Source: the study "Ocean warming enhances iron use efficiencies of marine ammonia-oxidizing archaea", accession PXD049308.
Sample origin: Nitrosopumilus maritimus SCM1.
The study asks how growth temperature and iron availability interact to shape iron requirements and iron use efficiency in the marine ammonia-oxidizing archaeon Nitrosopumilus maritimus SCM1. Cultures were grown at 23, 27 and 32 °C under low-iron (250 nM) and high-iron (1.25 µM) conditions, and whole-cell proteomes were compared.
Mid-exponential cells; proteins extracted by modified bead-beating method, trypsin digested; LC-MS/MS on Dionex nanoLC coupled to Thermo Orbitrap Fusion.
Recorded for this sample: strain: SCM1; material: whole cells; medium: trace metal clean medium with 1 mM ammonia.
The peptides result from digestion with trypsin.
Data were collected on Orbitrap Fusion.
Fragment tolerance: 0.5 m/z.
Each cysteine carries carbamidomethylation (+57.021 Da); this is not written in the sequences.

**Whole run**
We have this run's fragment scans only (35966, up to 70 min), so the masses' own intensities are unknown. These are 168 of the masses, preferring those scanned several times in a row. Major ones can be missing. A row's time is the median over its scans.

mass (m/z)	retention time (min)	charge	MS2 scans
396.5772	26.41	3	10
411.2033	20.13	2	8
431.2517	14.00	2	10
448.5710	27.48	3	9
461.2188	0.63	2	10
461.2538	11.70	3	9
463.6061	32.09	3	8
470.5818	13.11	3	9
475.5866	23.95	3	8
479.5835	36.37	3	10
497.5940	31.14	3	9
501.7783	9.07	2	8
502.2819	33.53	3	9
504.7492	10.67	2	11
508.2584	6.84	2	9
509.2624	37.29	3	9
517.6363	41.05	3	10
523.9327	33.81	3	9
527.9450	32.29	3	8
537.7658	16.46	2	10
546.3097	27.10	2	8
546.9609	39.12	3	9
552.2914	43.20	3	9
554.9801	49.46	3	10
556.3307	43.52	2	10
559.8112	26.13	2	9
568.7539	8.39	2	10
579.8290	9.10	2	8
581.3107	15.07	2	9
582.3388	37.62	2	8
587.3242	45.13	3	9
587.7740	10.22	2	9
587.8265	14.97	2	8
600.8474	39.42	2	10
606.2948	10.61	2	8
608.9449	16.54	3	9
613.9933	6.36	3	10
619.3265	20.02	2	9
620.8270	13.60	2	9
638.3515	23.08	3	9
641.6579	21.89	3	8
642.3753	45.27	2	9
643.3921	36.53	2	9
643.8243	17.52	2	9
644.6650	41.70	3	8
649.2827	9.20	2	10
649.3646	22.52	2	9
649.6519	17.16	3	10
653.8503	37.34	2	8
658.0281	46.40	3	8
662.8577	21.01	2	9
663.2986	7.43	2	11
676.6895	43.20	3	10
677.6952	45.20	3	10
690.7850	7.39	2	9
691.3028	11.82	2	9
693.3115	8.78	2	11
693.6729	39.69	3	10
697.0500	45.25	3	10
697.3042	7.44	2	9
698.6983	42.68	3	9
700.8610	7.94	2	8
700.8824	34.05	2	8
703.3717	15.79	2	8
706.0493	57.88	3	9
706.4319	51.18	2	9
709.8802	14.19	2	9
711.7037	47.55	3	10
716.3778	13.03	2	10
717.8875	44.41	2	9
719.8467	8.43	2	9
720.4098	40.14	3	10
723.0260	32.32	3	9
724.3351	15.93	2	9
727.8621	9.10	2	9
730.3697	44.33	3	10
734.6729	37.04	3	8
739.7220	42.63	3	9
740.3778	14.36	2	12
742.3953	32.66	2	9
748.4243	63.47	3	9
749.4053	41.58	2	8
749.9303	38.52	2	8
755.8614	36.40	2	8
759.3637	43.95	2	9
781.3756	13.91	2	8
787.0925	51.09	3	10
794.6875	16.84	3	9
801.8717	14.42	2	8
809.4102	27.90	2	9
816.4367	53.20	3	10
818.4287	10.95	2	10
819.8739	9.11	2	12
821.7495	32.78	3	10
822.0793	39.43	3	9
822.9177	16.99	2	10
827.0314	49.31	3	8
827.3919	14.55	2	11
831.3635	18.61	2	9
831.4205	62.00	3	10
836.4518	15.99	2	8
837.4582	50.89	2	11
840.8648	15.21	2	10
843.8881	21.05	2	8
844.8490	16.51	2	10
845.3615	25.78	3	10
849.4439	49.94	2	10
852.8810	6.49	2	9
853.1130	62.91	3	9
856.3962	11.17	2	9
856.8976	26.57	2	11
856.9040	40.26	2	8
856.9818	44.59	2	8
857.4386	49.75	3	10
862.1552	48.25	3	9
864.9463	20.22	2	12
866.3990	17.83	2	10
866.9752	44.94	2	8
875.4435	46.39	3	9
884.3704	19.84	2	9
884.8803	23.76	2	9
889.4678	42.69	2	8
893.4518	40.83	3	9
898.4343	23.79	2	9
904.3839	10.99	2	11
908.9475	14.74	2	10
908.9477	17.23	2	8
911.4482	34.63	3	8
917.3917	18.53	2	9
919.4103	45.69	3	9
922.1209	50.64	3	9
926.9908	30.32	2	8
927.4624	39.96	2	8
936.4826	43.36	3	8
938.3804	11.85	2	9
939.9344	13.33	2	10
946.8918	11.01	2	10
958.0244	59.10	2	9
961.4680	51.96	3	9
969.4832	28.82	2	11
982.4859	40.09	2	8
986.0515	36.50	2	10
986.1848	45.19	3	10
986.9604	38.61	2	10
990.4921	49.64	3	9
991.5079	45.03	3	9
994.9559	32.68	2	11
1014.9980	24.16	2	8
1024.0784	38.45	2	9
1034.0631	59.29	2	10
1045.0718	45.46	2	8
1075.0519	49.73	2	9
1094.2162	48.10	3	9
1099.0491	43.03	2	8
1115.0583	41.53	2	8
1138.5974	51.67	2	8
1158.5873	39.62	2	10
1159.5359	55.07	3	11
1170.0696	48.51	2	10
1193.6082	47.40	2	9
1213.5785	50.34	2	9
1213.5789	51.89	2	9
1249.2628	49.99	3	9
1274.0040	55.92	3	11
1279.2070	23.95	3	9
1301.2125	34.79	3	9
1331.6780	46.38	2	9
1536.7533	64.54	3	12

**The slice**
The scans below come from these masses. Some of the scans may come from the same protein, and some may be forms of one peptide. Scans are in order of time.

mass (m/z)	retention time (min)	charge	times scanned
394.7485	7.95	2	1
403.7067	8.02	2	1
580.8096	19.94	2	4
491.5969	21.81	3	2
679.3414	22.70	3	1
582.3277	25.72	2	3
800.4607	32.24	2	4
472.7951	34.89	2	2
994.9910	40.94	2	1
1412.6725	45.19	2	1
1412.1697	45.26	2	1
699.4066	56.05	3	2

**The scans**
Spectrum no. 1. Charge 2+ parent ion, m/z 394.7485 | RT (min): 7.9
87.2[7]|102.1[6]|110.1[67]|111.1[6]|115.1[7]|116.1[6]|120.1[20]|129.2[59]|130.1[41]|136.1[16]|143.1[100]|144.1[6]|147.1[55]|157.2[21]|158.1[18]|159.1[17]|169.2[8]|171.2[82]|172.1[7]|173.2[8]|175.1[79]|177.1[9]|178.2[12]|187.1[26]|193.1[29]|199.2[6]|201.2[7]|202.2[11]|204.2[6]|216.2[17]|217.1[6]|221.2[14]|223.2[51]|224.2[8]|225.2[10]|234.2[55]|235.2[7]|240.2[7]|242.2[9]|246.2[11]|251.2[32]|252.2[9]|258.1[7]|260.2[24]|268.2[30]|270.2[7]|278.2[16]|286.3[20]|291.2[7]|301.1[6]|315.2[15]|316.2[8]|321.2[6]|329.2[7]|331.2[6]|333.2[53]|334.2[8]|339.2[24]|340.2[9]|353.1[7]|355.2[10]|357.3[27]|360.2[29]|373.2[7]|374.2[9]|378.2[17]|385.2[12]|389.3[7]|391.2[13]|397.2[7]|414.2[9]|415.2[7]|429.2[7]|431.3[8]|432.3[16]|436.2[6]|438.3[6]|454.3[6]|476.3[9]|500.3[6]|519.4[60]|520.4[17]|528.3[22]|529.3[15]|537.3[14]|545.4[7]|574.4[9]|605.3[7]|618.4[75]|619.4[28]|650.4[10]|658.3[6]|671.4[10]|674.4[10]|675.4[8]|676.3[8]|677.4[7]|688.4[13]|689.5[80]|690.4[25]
Interpretation: VAVSVVSK (almost certain)
Identified fragments:
ion	m/z
y1-H2O	129.2
a2	143.1
y1	147.1
b2	171.2
y2-H2O	216.2
y2	234.2
a3	242.2
y5^2	260.2
b3	270.2
y3-H2O	315.2
a4	329.2
y3	333.2
b4-H2O	339.2
b4	357.3
y4	432.3
b5-H2O	438.3
y5	519.4
y5 iso1	520.4
b6-H2O	537.3
y6	618.4
y6 iso1	619.4
y7-H2O	671.4
y7	689.5
y7 iso1	690.4

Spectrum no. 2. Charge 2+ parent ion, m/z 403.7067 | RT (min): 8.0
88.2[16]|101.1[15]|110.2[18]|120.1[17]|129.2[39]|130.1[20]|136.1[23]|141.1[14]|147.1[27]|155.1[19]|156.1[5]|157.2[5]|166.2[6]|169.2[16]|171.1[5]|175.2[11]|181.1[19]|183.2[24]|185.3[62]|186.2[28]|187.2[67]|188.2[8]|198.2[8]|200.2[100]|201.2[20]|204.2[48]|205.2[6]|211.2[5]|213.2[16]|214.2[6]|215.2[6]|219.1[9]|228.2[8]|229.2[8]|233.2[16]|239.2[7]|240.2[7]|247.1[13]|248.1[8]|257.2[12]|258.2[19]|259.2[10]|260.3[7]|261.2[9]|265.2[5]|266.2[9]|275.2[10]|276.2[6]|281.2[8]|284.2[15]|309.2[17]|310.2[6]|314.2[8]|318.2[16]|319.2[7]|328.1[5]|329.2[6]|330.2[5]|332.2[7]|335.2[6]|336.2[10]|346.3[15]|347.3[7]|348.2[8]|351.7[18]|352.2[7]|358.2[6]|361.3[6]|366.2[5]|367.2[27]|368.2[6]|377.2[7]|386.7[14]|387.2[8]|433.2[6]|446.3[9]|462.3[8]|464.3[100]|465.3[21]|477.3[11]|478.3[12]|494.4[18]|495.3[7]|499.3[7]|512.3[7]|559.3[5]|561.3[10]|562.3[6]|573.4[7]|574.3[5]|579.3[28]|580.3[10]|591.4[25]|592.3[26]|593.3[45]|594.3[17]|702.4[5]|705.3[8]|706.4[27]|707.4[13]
Interpretation: NIDPYGK (almost certain)
Identified fragments:
ion	m/z
y1-H2O	129.2
Y immonium	136.1
y1	147.1
y2-NH3	187.2
a2	200.2
y2	204.2
b2-NH3	211.2
b2	228.2
y3	367.2
y3 iso1	368.2
y4	464.3
y4 iso1	465.3
y5-H2O	561.3
y5	579.3
y5 iso1	580.3

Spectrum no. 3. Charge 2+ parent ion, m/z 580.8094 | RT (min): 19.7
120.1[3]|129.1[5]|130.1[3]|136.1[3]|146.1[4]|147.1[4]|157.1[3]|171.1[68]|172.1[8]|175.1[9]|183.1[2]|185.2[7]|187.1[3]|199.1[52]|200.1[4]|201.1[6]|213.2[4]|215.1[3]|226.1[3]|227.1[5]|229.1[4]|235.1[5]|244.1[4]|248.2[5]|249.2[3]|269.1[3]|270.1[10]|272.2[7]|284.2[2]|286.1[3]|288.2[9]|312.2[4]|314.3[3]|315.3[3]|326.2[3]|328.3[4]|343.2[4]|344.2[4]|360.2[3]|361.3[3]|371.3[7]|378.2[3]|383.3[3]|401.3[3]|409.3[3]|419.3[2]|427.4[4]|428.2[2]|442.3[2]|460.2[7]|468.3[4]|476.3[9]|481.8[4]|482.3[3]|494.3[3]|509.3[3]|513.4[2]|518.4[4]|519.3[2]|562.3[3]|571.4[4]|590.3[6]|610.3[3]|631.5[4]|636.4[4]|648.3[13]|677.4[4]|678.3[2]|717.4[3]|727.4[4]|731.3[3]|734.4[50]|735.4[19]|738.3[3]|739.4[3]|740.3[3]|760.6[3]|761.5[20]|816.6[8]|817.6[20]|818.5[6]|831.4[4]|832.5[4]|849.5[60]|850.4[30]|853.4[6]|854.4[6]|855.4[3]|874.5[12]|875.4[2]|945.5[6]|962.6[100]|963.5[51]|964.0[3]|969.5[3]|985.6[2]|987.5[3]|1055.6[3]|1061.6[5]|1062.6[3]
Interpretation: VVDIEEEISK (more likely than not); alternatively VVIDEEEISK (less likely)
The peaks leave doubt about the order of one residue pair.
Identified fragments for the first candidate:
ion	m/z
y1	147.1
a2	171.1
b2	199.1
a3	286.1
b3	314.3
b4-H2O	409.3
b4	427.4
y4	476.3
y6-NH3	717.4
y6	734.4
y6 iso1	735.4
y8-NH3	945.5
y8	962.6
y8 iso1	963.5
y9	1061.6
y9 iso1	1062.6

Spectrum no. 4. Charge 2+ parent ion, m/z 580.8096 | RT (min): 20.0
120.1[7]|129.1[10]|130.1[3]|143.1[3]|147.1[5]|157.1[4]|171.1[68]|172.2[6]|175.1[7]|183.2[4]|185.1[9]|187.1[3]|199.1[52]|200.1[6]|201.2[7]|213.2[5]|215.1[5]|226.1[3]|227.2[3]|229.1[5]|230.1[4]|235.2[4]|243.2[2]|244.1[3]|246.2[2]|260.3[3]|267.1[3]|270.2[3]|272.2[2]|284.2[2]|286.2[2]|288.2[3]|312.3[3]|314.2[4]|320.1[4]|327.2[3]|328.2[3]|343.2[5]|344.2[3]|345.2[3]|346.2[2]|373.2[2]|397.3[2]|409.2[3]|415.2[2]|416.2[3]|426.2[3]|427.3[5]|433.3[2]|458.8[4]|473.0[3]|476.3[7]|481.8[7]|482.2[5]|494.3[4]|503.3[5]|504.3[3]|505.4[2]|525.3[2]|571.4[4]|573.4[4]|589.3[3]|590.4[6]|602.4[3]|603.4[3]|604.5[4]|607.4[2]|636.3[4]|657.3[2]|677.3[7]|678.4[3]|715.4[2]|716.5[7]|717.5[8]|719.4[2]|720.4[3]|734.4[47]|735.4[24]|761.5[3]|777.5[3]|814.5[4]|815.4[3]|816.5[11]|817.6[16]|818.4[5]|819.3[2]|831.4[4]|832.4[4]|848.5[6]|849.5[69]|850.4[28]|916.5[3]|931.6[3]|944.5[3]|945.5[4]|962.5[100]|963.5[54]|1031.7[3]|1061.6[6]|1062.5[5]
Interpretation: VVDIEEEISK (more likely than not); alternatively VVIDEEEISK (less likely)
The peaks leave doubt about the order of one residue pair.
Identified fragments for the first candidate:
ion	m/z
y1-H2O	129.1
y1	147.1
a2	171.1
b2	199.1
a3	286.2
b3	314.2
b4-H2O	409.2
b4	427.3
y4	476.3
y6-NH3	717.5
y6	734.4
y6 iso1	735.4
b7	814.5
y8-H2O	944.5
y8-NH3	945.5
y8	962.5
y8 iso1	963.5
y9	1061.6
y9 iso1	1062.5

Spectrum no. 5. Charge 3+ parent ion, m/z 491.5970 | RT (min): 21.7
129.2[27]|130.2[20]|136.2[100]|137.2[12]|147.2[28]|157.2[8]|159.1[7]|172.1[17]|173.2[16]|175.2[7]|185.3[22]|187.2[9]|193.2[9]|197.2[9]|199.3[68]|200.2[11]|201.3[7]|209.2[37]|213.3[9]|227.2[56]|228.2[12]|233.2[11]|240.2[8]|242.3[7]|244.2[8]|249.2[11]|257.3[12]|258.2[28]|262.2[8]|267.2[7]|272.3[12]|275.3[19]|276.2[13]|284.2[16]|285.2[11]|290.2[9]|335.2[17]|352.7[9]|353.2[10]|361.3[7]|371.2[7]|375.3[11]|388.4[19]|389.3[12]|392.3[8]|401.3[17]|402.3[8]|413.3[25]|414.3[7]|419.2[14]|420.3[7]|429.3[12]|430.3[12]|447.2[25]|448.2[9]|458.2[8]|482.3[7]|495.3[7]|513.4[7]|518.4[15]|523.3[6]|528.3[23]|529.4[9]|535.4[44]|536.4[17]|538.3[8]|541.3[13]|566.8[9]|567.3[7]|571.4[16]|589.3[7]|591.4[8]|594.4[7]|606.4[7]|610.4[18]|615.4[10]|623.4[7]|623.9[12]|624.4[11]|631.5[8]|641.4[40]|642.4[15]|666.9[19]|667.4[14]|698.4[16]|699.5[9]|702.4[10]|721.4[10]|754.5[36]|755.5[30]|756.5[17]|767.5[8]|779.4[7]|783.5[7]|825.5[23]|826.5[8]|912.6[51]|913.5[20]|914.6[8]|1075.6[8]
Interpretation: IINGYSAIIDHEK (almost certain)
Identified fragments:
ion	m/z
y1-H2O	129.2
Y immonium	136.2
y1	147.2
a2	199.3
b2-H2O	209.2
b2	227.2
y2	276.2
y3	413.3
y3 iso1	414.3
y4	528.3
y4 iso1	529.4
y9^2	538.3
y10^2	566.8
y5-H2O	623.4
y11^2	623.9
y5	641.4
y5 iso1	642.4
y6	754.5
y7	825.5
y7 iso1	826.5
y8	912.6
y8 iso1	913.5
y9	1075.6

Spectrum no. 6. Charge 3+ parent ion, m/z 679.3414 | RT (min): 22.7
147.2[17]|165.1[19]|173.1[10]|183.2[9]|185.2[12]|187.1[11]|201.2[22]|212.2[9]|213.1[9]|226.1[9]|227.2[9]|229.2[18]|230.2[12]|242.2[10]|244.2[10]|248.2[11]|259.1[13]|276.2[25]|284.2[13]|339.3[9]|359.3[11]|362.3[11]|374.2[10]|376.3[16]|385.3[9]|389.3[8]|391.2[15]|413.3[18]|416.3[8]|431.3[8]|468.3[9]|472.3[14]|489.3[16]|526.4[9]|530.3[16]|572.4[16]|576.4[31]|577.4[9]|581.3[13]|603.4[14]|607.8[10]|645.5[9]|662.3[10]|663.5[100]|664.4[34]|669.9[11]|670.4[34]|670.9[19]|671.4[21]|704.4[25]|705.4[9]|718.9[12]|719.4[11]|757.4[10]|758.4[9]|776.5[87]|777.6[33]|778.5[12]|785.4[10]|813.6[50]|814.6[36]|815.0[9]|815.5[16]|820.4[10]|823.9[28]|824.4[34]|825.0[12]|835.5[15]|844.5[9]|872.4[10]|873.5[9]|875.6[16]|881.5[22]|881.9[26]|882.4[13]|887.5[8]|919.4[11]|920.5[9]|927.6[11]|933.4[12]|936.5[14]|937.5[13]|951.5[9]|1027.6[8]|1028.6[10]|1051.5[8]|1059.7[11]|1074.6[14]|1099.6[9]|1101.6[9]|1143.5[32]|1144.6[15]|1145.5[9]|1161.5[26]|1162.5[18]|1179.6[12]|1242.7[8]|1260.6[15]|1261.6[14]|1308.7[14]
Interpretation: LDVDKDASDDSVISSIQTK (almost certain)
Identified fragments:
ion	m/z
y1	147.2
a2	201.2
b2	229.2
y2	248.2
y3-NH3	359.3
y3	376.3
y4-NH3	472.3
y4	489.3
y5	576.4
y5 iso1	577.4
b11^2	581.3
y6-H2O	645.5
y6	663.5
y6 iso1	664.4
b7	757.4
y7	776.5
y7 iso1	777.6
b8	844.5
y8	875.6
b10	1074.6
b11-H2O	1143.5
b11-H2O iso1	1144.6
b11	1161.5
b11 iso1	1162.5
b12	1260.6
b12 iso1	1261.6

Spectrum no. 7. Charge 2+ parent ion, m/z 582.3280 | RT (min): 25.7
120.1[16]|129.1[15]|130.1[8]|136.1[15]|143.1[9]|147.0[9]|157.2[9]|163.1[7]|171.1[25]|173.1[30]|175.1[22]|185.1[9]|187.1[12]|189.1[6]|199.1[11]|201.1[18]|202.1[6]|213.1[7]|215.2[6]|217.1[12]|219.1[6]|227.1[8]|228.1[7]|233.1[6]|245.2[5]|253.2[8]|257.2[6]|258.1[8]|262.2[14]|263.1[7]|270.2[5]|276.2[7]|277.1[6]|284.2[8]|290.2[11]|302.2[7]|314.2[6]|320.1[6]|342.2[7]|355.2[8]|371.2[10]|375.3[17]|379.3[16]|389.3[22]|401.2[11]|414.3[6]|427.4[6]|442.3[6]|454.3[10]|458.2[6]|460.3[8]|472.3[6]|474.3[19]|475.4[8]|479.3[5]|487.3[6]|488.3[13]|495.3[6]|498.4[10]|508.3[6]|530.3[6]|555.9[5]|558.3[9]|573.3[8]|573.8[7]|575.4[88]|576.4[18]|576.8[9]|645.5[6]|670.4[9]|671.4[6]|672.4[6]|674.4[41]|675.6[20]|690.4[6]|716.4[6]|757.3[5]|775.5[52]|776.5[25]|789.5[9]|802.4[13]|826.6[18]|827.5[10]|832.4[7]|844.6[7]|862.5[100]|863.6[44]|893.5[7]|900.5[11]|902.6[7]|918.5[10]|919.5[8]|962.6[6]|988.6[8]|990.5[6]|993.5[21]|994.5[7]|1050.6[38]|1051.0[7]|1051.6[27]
Interpretation: LGMSTVTVLSR (almost certain)
Identified fragments:
ion	m/z
a2	143.1
y1-H2O	157.2
b2	171.1
y1	175.1
y2-NH3	245.2
y2	262.2
b3-H2O	284.2
b3	302.2
b4-H2O	371.2
y3	375.3
b4	389.3
b5-H2O	472.3
y4	474.3
y4 iso1	475.4
y5-NH3	558.3
y5	575.4
y5 iso1	576.4
y6	674.4
y6 iso1	675.6
b7	690.4
y7	775.5
y7 iso1	776.5
b8	789.5
y8-H2O	844.6
y8	862.5
y8 iso1	863.6
b9	902.6
y9	993.5
y9 iso1	994.5
y10	1050.6

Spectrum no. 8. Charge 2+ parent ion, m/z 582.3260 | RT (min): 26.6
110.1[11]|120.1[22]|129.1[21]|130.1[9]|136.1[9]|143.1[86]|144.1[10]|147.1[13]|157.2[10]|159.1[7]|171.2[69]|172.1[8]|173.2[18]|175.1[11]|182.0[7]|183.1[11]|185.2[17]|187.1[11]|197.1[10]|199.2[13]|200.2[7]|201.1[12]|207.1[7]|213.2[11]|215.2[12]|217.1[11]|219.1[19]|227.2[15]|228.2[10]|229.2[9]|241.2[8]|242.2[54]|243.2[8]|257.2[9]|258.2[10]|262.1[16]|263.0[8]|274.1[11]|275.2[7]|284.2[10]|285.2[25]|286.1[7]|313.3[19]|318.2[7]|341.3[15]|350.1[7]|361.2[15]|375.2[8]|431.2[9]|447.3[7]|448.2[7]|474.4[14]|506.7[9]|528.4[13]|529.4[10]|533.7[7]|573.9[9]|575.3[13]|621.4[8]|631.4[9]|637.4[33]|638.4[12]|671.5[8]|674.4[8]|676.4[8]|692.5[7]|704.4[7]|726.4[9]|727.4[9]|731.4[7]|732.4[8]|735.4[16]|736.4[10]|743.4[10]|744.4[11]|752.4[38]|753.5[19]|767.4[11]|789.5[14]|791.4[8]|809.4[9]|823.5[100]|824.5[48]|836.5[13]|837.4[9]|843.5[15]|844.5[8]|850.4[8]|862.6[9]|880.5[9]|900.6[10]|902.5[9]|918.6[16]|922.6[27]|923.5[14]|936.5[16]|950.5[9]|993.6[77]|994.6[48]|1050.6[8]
The same precursor as scan 7. The peaks in common include scan 7's y2, y3, y4, y5, y6, y8, y9 and y10.
Interpretation: LGMSTVTVLSR (almost certain)
Identified fragments:
ion	m/z
a2	143.1
y1-H2O	157.2
b2	171.2
y1	175.1
y2	262.1
a3	274.1
b3-H2O	284.2
a4	361.2
y3	375.2
y4	474.4
y5	575.3
y6	674.4
b8	789.5
y8	862.6
b9	902.5
y9	993.6
y9 iso1	994.6
y10	1050.6

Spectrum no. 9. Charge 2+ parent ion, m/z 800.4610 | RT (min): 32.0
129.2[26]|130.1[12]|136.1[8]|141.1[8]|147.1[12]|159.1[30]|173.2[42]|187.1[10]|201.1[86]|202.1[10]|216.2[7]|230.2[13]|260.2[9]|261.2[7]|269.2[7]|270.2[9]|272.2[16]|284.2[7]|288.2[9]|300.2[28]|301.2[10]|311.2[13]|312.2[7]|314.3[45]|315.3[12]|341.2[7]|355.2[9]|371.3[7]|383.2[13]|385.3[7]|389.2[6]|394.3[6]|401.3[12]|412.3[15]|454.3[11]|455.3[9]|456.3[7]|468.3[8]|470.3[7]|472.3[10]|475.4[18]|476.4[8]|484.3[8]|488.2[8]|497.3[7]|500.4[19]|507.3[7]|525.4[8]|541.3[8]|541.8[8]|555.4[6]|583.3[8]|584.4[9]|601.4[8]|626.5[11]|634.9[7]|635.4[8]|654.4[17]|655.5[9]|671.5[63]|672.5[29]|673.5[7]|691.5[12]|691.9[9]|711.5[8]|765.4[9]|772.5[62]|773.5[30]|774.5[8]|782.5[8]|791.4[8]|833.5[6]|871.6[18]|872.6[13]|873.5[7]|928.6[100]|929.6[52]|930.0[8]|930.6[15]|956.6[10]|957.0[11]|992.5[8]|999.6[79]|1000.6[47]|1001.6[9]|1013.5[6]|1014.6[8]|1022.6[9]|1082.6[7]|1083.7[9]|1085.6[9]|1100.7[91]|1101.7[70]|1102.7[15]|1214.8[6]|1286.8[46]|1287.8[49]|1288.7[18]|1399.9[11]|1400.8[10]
Interpretation: TVIWTAGVTPVNTIK (almost certain)
Identified fragments:
ion	m/z
y1-H2O	129.2
y1	147.1
W immonium	159.1
a2	173.2
b2	201.1
y2	260.2
b3	314.3
a4	472.3
y4	475.4
b4	500.4
b5-H2O	583.3
b5	601.4
y12-H2O^2	634.9
b6-H2O	654.4
b6-H2O iso1	655.5
y6	671.5
b6	672.5
b6 iso1	673.5
b7-H2O	711.5
y7	772.5
y7 iso1	773.5
prec-H2O^2	791.4
y8	871.6
y8 iso1	872.6
y9	928.6
y10	999.6
y10 iso1	1000.6
y11-H2O	1082.6
y11-NH3	1083.7
y11	1100.7
y11 iso1	1101.7
y12	1286.8
y13	1399.9
y13 iso1	1400.8

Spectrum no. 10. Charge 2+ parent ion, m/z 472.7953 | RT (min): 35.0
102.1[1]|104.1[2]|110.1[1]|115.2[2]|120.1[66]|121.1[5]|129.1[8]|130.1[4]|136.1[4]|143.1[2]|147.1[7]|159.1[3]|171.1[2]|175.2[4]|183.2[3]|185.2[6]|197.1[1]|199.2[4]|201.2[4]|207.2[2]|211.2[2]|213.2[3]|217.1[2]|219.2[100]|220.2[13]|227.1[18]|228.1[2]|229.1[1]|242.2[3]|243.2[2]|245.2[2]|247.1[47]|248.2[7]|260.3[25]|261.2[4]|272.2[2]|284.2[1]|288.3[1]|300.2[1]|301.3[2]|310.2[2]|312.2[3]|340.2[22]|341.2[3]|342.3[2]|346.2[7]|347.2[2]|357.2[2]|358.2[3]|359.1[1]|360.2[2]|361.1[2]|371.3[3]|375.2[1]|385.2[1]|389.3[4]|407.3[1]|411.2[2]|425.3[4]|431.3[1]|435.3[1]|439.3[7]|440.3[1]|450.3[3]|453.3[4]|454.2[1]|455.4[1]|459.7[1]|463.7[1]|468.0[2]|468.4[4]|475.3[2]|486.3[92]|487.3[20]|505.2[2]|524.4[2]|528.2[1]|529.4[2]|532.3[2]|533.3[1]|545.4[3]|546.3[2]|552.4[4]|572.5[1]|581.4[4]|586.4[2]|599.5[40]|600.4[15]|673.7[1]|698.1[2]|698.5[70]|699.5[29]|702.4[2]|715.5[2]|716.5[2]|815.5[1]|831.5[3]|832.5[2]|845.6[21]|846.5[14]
Interpretation: VFVLPELK (almost certain)
Identified fragments:
ion	m/z
F immonium	120.1
y1-H2O	129.1
y1	147.1
a2	219.2
y2-H2O	242.2
b2	247.1
y2	260.3
b3	346.2
y3-H2O	371.3
y3	389.3
y4-H2O	468.4
y4	486.3
y4 iso1	487.3
y5-H2O	581.4
y5	599.5
y5 iso1	600.4
y6	698.5
y6 iso1	699.5
y7	845.6
y7 iso1	846.5

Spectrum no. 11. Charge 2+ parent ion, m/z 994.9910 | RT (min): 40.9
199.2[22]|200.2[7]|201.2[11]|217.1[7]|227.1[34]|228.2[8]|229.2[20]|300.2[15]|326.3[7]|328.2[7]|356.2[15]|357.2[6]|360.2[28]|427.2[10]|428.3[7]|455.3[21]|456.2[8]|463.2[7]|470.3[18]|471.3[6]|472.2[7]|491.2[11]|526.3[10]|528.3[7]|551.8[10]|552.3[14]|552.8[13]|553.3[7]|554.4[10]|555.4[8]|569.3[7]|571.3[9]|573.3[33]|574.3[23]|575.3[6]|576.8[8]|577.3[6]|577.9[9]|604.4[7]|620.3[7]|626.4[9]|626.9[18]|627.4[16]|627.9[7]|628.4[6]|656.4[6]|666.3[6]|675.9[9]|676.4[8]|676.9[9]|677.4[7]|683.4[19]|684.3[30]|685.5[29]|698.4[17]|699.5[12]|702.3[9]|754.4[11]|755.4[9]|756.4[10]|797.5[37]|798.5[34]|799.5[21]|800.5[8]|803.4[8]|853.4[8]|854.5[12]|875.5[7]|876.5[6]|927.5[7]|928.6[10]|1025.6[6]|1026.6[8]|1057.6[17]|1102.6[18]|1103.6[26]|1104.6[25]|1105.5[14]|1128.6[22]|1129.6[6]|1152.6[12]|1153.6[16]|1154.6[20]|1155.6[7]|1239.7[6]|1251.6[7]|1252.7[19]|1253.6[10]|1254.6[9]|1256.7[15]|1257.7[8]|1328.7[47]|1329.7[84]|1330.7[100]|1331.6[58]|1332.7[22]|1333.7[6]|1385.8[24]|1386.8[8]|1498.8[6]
Interpretation: MIDMLEQAENETNPILK (highly likely)
Identified fragments:
ion	m/z
a2	217.1
b2-H2O	227.1
b3	360.2
a4	463.2
y4	470.3
y4 iso1	471.3
b4	491.2
b5	604.4
y12-H2O^2	684.3
y6	685.5
y7-NH3	797.5
y8	928.6
y9	1057.6
y10	1128.6
y10 iso1	1129.6
y11-NH3	1239.7
y11	1256.7
y11 iso1	1257.7
y12	1385.8
y12 iso1	1386.8
y13	1498.8

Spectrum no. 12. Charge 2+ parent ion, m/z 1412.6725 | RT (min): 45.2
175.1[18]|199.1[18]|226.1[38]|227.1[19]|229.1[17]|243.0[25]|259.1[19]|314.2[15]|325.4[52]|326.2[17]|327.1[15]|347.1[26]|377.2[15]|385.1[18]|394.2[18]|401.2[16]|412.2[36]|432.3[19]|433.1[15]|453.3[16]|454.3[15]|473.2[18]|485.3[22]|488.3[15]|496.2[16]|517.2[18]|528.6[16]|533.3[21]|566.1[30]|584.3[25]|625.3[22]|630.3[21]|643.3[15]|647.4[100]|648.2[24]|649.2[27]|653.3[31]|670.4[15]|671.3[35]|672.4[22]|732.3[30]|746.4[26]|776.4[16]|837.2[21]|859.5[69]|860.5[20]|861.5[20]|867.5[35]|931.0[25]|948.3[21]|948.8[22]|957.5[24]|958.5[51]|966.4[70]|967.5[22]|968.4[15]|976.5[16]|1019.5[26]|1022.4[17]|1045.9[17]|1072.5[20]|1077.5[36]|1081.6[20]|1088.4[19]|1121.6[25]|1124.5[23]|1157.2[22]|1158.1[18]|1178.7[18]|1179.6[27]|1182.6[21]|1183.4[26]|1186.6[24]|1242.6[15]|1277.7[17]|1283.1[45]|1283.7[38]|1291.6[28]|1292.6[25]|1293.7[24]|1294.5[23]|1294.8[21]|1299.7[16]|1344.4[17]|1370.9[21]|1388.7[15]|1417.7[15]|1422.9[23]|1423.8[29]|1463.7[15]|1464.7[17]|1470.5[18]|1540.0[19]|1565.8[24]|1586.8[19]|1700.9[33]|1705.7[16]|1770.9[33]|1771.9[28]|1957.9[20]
Interpretation: DGSPQVSPVWANYEDGYVLVNTAEGR as its M+1 isotope (more likely than not); alternatively DGSPQVSPVWAN(+0.98)YEDGYVLVNTAEGR (less likely)
The extra dalton could be deamidation or an isotope peak.
Identified fragments for the first candidate:
ion	m/z
y1	175.1
y4	432.3
b5	485.3
y5	533.3
b6	584.3
a7	643.3
y6	647.4
y6 iso1	648.2
b7-H2O	653.3
b7	671.3
y7	746.4
y8	859.5
y8 iso1	860.5
b9	867.5
y9	958.5
y19^2	1077.5
y10	1121.6
b11	1124.5
y11	1178.7
y23^2	1283.1
y12	1293.7
y13	1422.9
y16	1770.9
y16 iso1	1771.9

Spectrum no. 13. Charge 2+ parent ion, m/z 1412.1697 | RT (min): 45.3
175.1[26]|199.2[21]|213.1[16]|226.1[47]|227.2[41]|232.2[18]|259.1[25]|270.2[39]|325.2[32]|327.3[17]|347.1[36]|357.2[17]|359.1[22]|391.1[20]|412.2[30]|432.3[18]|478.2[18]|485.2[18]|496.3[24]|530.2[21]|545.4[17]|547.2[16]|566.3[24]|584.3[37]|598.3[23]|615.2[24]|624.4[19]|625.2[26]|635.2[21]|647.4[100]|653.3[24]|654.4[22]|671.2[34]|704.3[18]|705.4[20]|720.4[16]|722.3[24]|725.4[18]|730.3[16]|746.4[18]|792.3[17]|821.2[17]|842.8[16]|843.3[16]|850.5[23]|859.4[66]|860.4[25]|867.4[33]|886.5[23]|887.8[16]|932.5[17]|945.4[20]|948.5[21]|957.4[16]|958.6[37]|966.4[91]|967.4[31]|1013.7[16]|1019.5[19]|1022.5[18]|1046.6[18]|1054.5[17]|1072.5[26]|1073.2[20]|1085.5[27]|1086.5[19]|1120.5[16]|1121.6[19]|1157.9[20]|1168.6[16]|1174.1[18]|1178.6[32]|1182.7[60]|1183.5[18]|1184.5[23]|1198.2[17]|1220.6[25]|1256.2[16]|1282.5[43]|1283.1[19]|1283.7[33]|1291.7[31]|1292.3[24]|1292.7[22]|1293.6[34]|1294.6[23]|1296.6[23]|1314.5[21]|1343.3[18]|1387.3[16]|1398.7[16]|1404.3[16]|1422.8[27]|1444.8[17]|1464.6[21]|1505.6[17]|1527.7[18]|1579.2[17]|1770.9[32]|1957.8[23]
Interpretation: DGSPQVSPVWANYEDGYVLVNTAEGR (almost certain)
Identified fragments:
ion	m/z
y1	175.1
y2 or a3	232.2
b4	357.2
y4	432.3
b5	485.2
b6-H2O	566.3
b6	584.3
y6	647.4
b7-H2O	653.3
b7	671.2
y7	746.4
b9-NH3 or y15^2	850.5
y8	859.4
y8 iso1	860.4
b9	867.4
y9	958.6
y20^2	1120.5
y10	1121.6
y11	1178.6
b12-H2O	1220.6
y23^2	1282.5
y12	1293.6
y12 iso1	1294.6
y13	1422.8
y16	1770.9

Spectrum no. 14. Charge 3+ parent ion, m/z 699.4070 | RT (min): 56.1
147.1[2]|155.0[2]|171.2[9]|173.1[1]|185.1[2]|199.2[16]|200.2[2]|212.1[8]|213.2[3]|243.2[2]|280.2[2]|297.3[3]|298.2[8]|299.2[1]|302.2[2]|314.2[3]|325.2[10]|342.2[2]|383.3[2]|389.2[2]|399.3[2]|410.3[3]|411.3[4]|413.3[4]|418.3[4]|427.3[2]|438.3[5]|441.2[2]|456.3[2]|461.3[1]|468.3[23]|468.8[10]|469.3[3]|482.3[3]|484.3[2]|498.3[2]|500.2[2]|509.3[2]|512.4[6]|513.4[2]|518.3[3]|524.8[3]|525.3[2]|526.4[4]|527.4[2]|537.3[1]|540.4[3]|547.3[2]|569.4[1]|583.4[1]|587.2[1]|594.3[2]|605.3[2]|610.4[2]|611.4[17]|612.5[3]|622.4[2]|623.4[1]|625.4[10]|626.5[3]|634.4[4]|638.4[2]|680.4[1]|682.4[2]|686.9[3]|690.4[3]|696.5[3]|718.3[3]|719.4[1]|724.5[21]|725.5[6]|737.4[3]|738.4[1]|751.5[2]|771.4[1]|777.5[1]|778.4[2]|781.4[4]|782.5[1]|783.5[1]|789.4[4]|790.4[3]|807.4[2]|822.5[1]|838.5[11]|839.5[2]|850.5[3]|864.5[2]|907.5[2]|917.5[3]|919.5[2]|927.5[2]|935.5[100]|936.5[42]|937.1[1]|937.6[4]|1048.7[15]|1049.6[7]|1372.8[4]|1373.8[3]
Interpretation: VVVLEALPNILPGFSESLAK (almost certain)
Identified fragments:
ion	m/z
a2	171.2
b2	199.2
b3	298.2
y3-NH3	314.2
a4	383.3
b4	411.3
y4	418.3
y9^2 or b9^2	468.3
a5	512.4
b5	540.4
b6	611.4
b6 iso1	612.5
y6	634.4
y12^2	638.4
y13^2	686.9
a7	696.5
b7	724.5
b7 iso1	725.5
y7	781.4
y7 iso1	782.5
y8	838.5
y8 iso1	839.5
y9 or b9	935.5
b10 or y10	1048.7
y13	1372.8
y13 iso1	1373.8

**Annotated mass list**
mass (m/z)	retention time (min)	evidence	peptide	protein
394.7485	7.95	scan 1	VAVSVVSK	Pyridoxamine 5'-phosphate oxidase-related FMN-binding (A9A5H2)
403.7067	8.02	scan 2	NIDPYGK	NADH:ubiquinone reductase (non-electrogenic) (A9A4Z9)
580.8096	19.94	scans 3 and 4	VVDIEEEISK (uncertain)	Transcriptional regulator, AsnC family (A9A4E5), if the peptide is right
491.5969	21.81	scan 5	IINGYSAIIDHEK	Transcriptional regulator, AsnC family (A9A4E5)
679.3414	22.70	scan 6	LDVDKDASDDSVISSIQTK	NADH:ubiquinone reductase (non-electrogenic) (A9A4Z9)
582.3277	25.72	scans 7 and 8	LGMSTVTVLSR	Transcriptional regulator, AsnC family (A9A4E5)
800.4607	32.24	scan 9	TVIWTAGVTPVNTIK	NADH:ubiquinone reductase (non-electrogenic) (A9A4Z9)
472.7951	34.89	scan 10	VFVLPELK	Pyridoxamine 5'-phosphate oxidase-related FMN-binding (A9A5H2)
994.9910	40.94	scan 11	MIDMLEQAENETNPILK	NADH:ubiquinone reductase (non-electrogenic) (A9A4Z9)
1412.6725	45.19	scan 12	DGSPQVSPVWANYEDGYVLVNTAEGR as its M+1 isotope (uncertain)	Pyridoxamine 5'-phosphate oxidase-related FMN-binding (A9A5H2)
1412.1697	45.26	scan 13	DGSPQVSPVWANYEDGYVLVNTAEGR	Pyridoxamine 5'-phosphate oxidase-related FMN-binding (A9A5H2)
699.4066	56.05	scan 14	VVVLEALPNILPGFSESLAK	NADH:ubiquinone reductase (non-electrogenic) (A9A4Z9)

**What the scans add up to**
- Scans 1, 10, 12 and 13: 3 peptides of Pyridoxamine 5'-phosphate oxidase-related FMN-binding (Nmar_0787, A9A5H2). These scans cover residues 23-48, 60-67 and 124-131 of its 134 residues.
- Scans 2, 6, 9, 11 and 14: 5 peptides of NADH:ubiquinone reductase (non-electrogenic) (Nmar_0008, A9A4Z9). These scans cover residues 84-90, 146-162, 205-224 and 256-289 of its 451 residues.
- Scans 5, 7 and 8: 2 peptides of Transcriptional regulator, AsnC family (Nmar_0738, A9A4E5). These scans cover residues 29-39 and 48-60 of its 147 residues. Scans 3 and 4 may belong here too.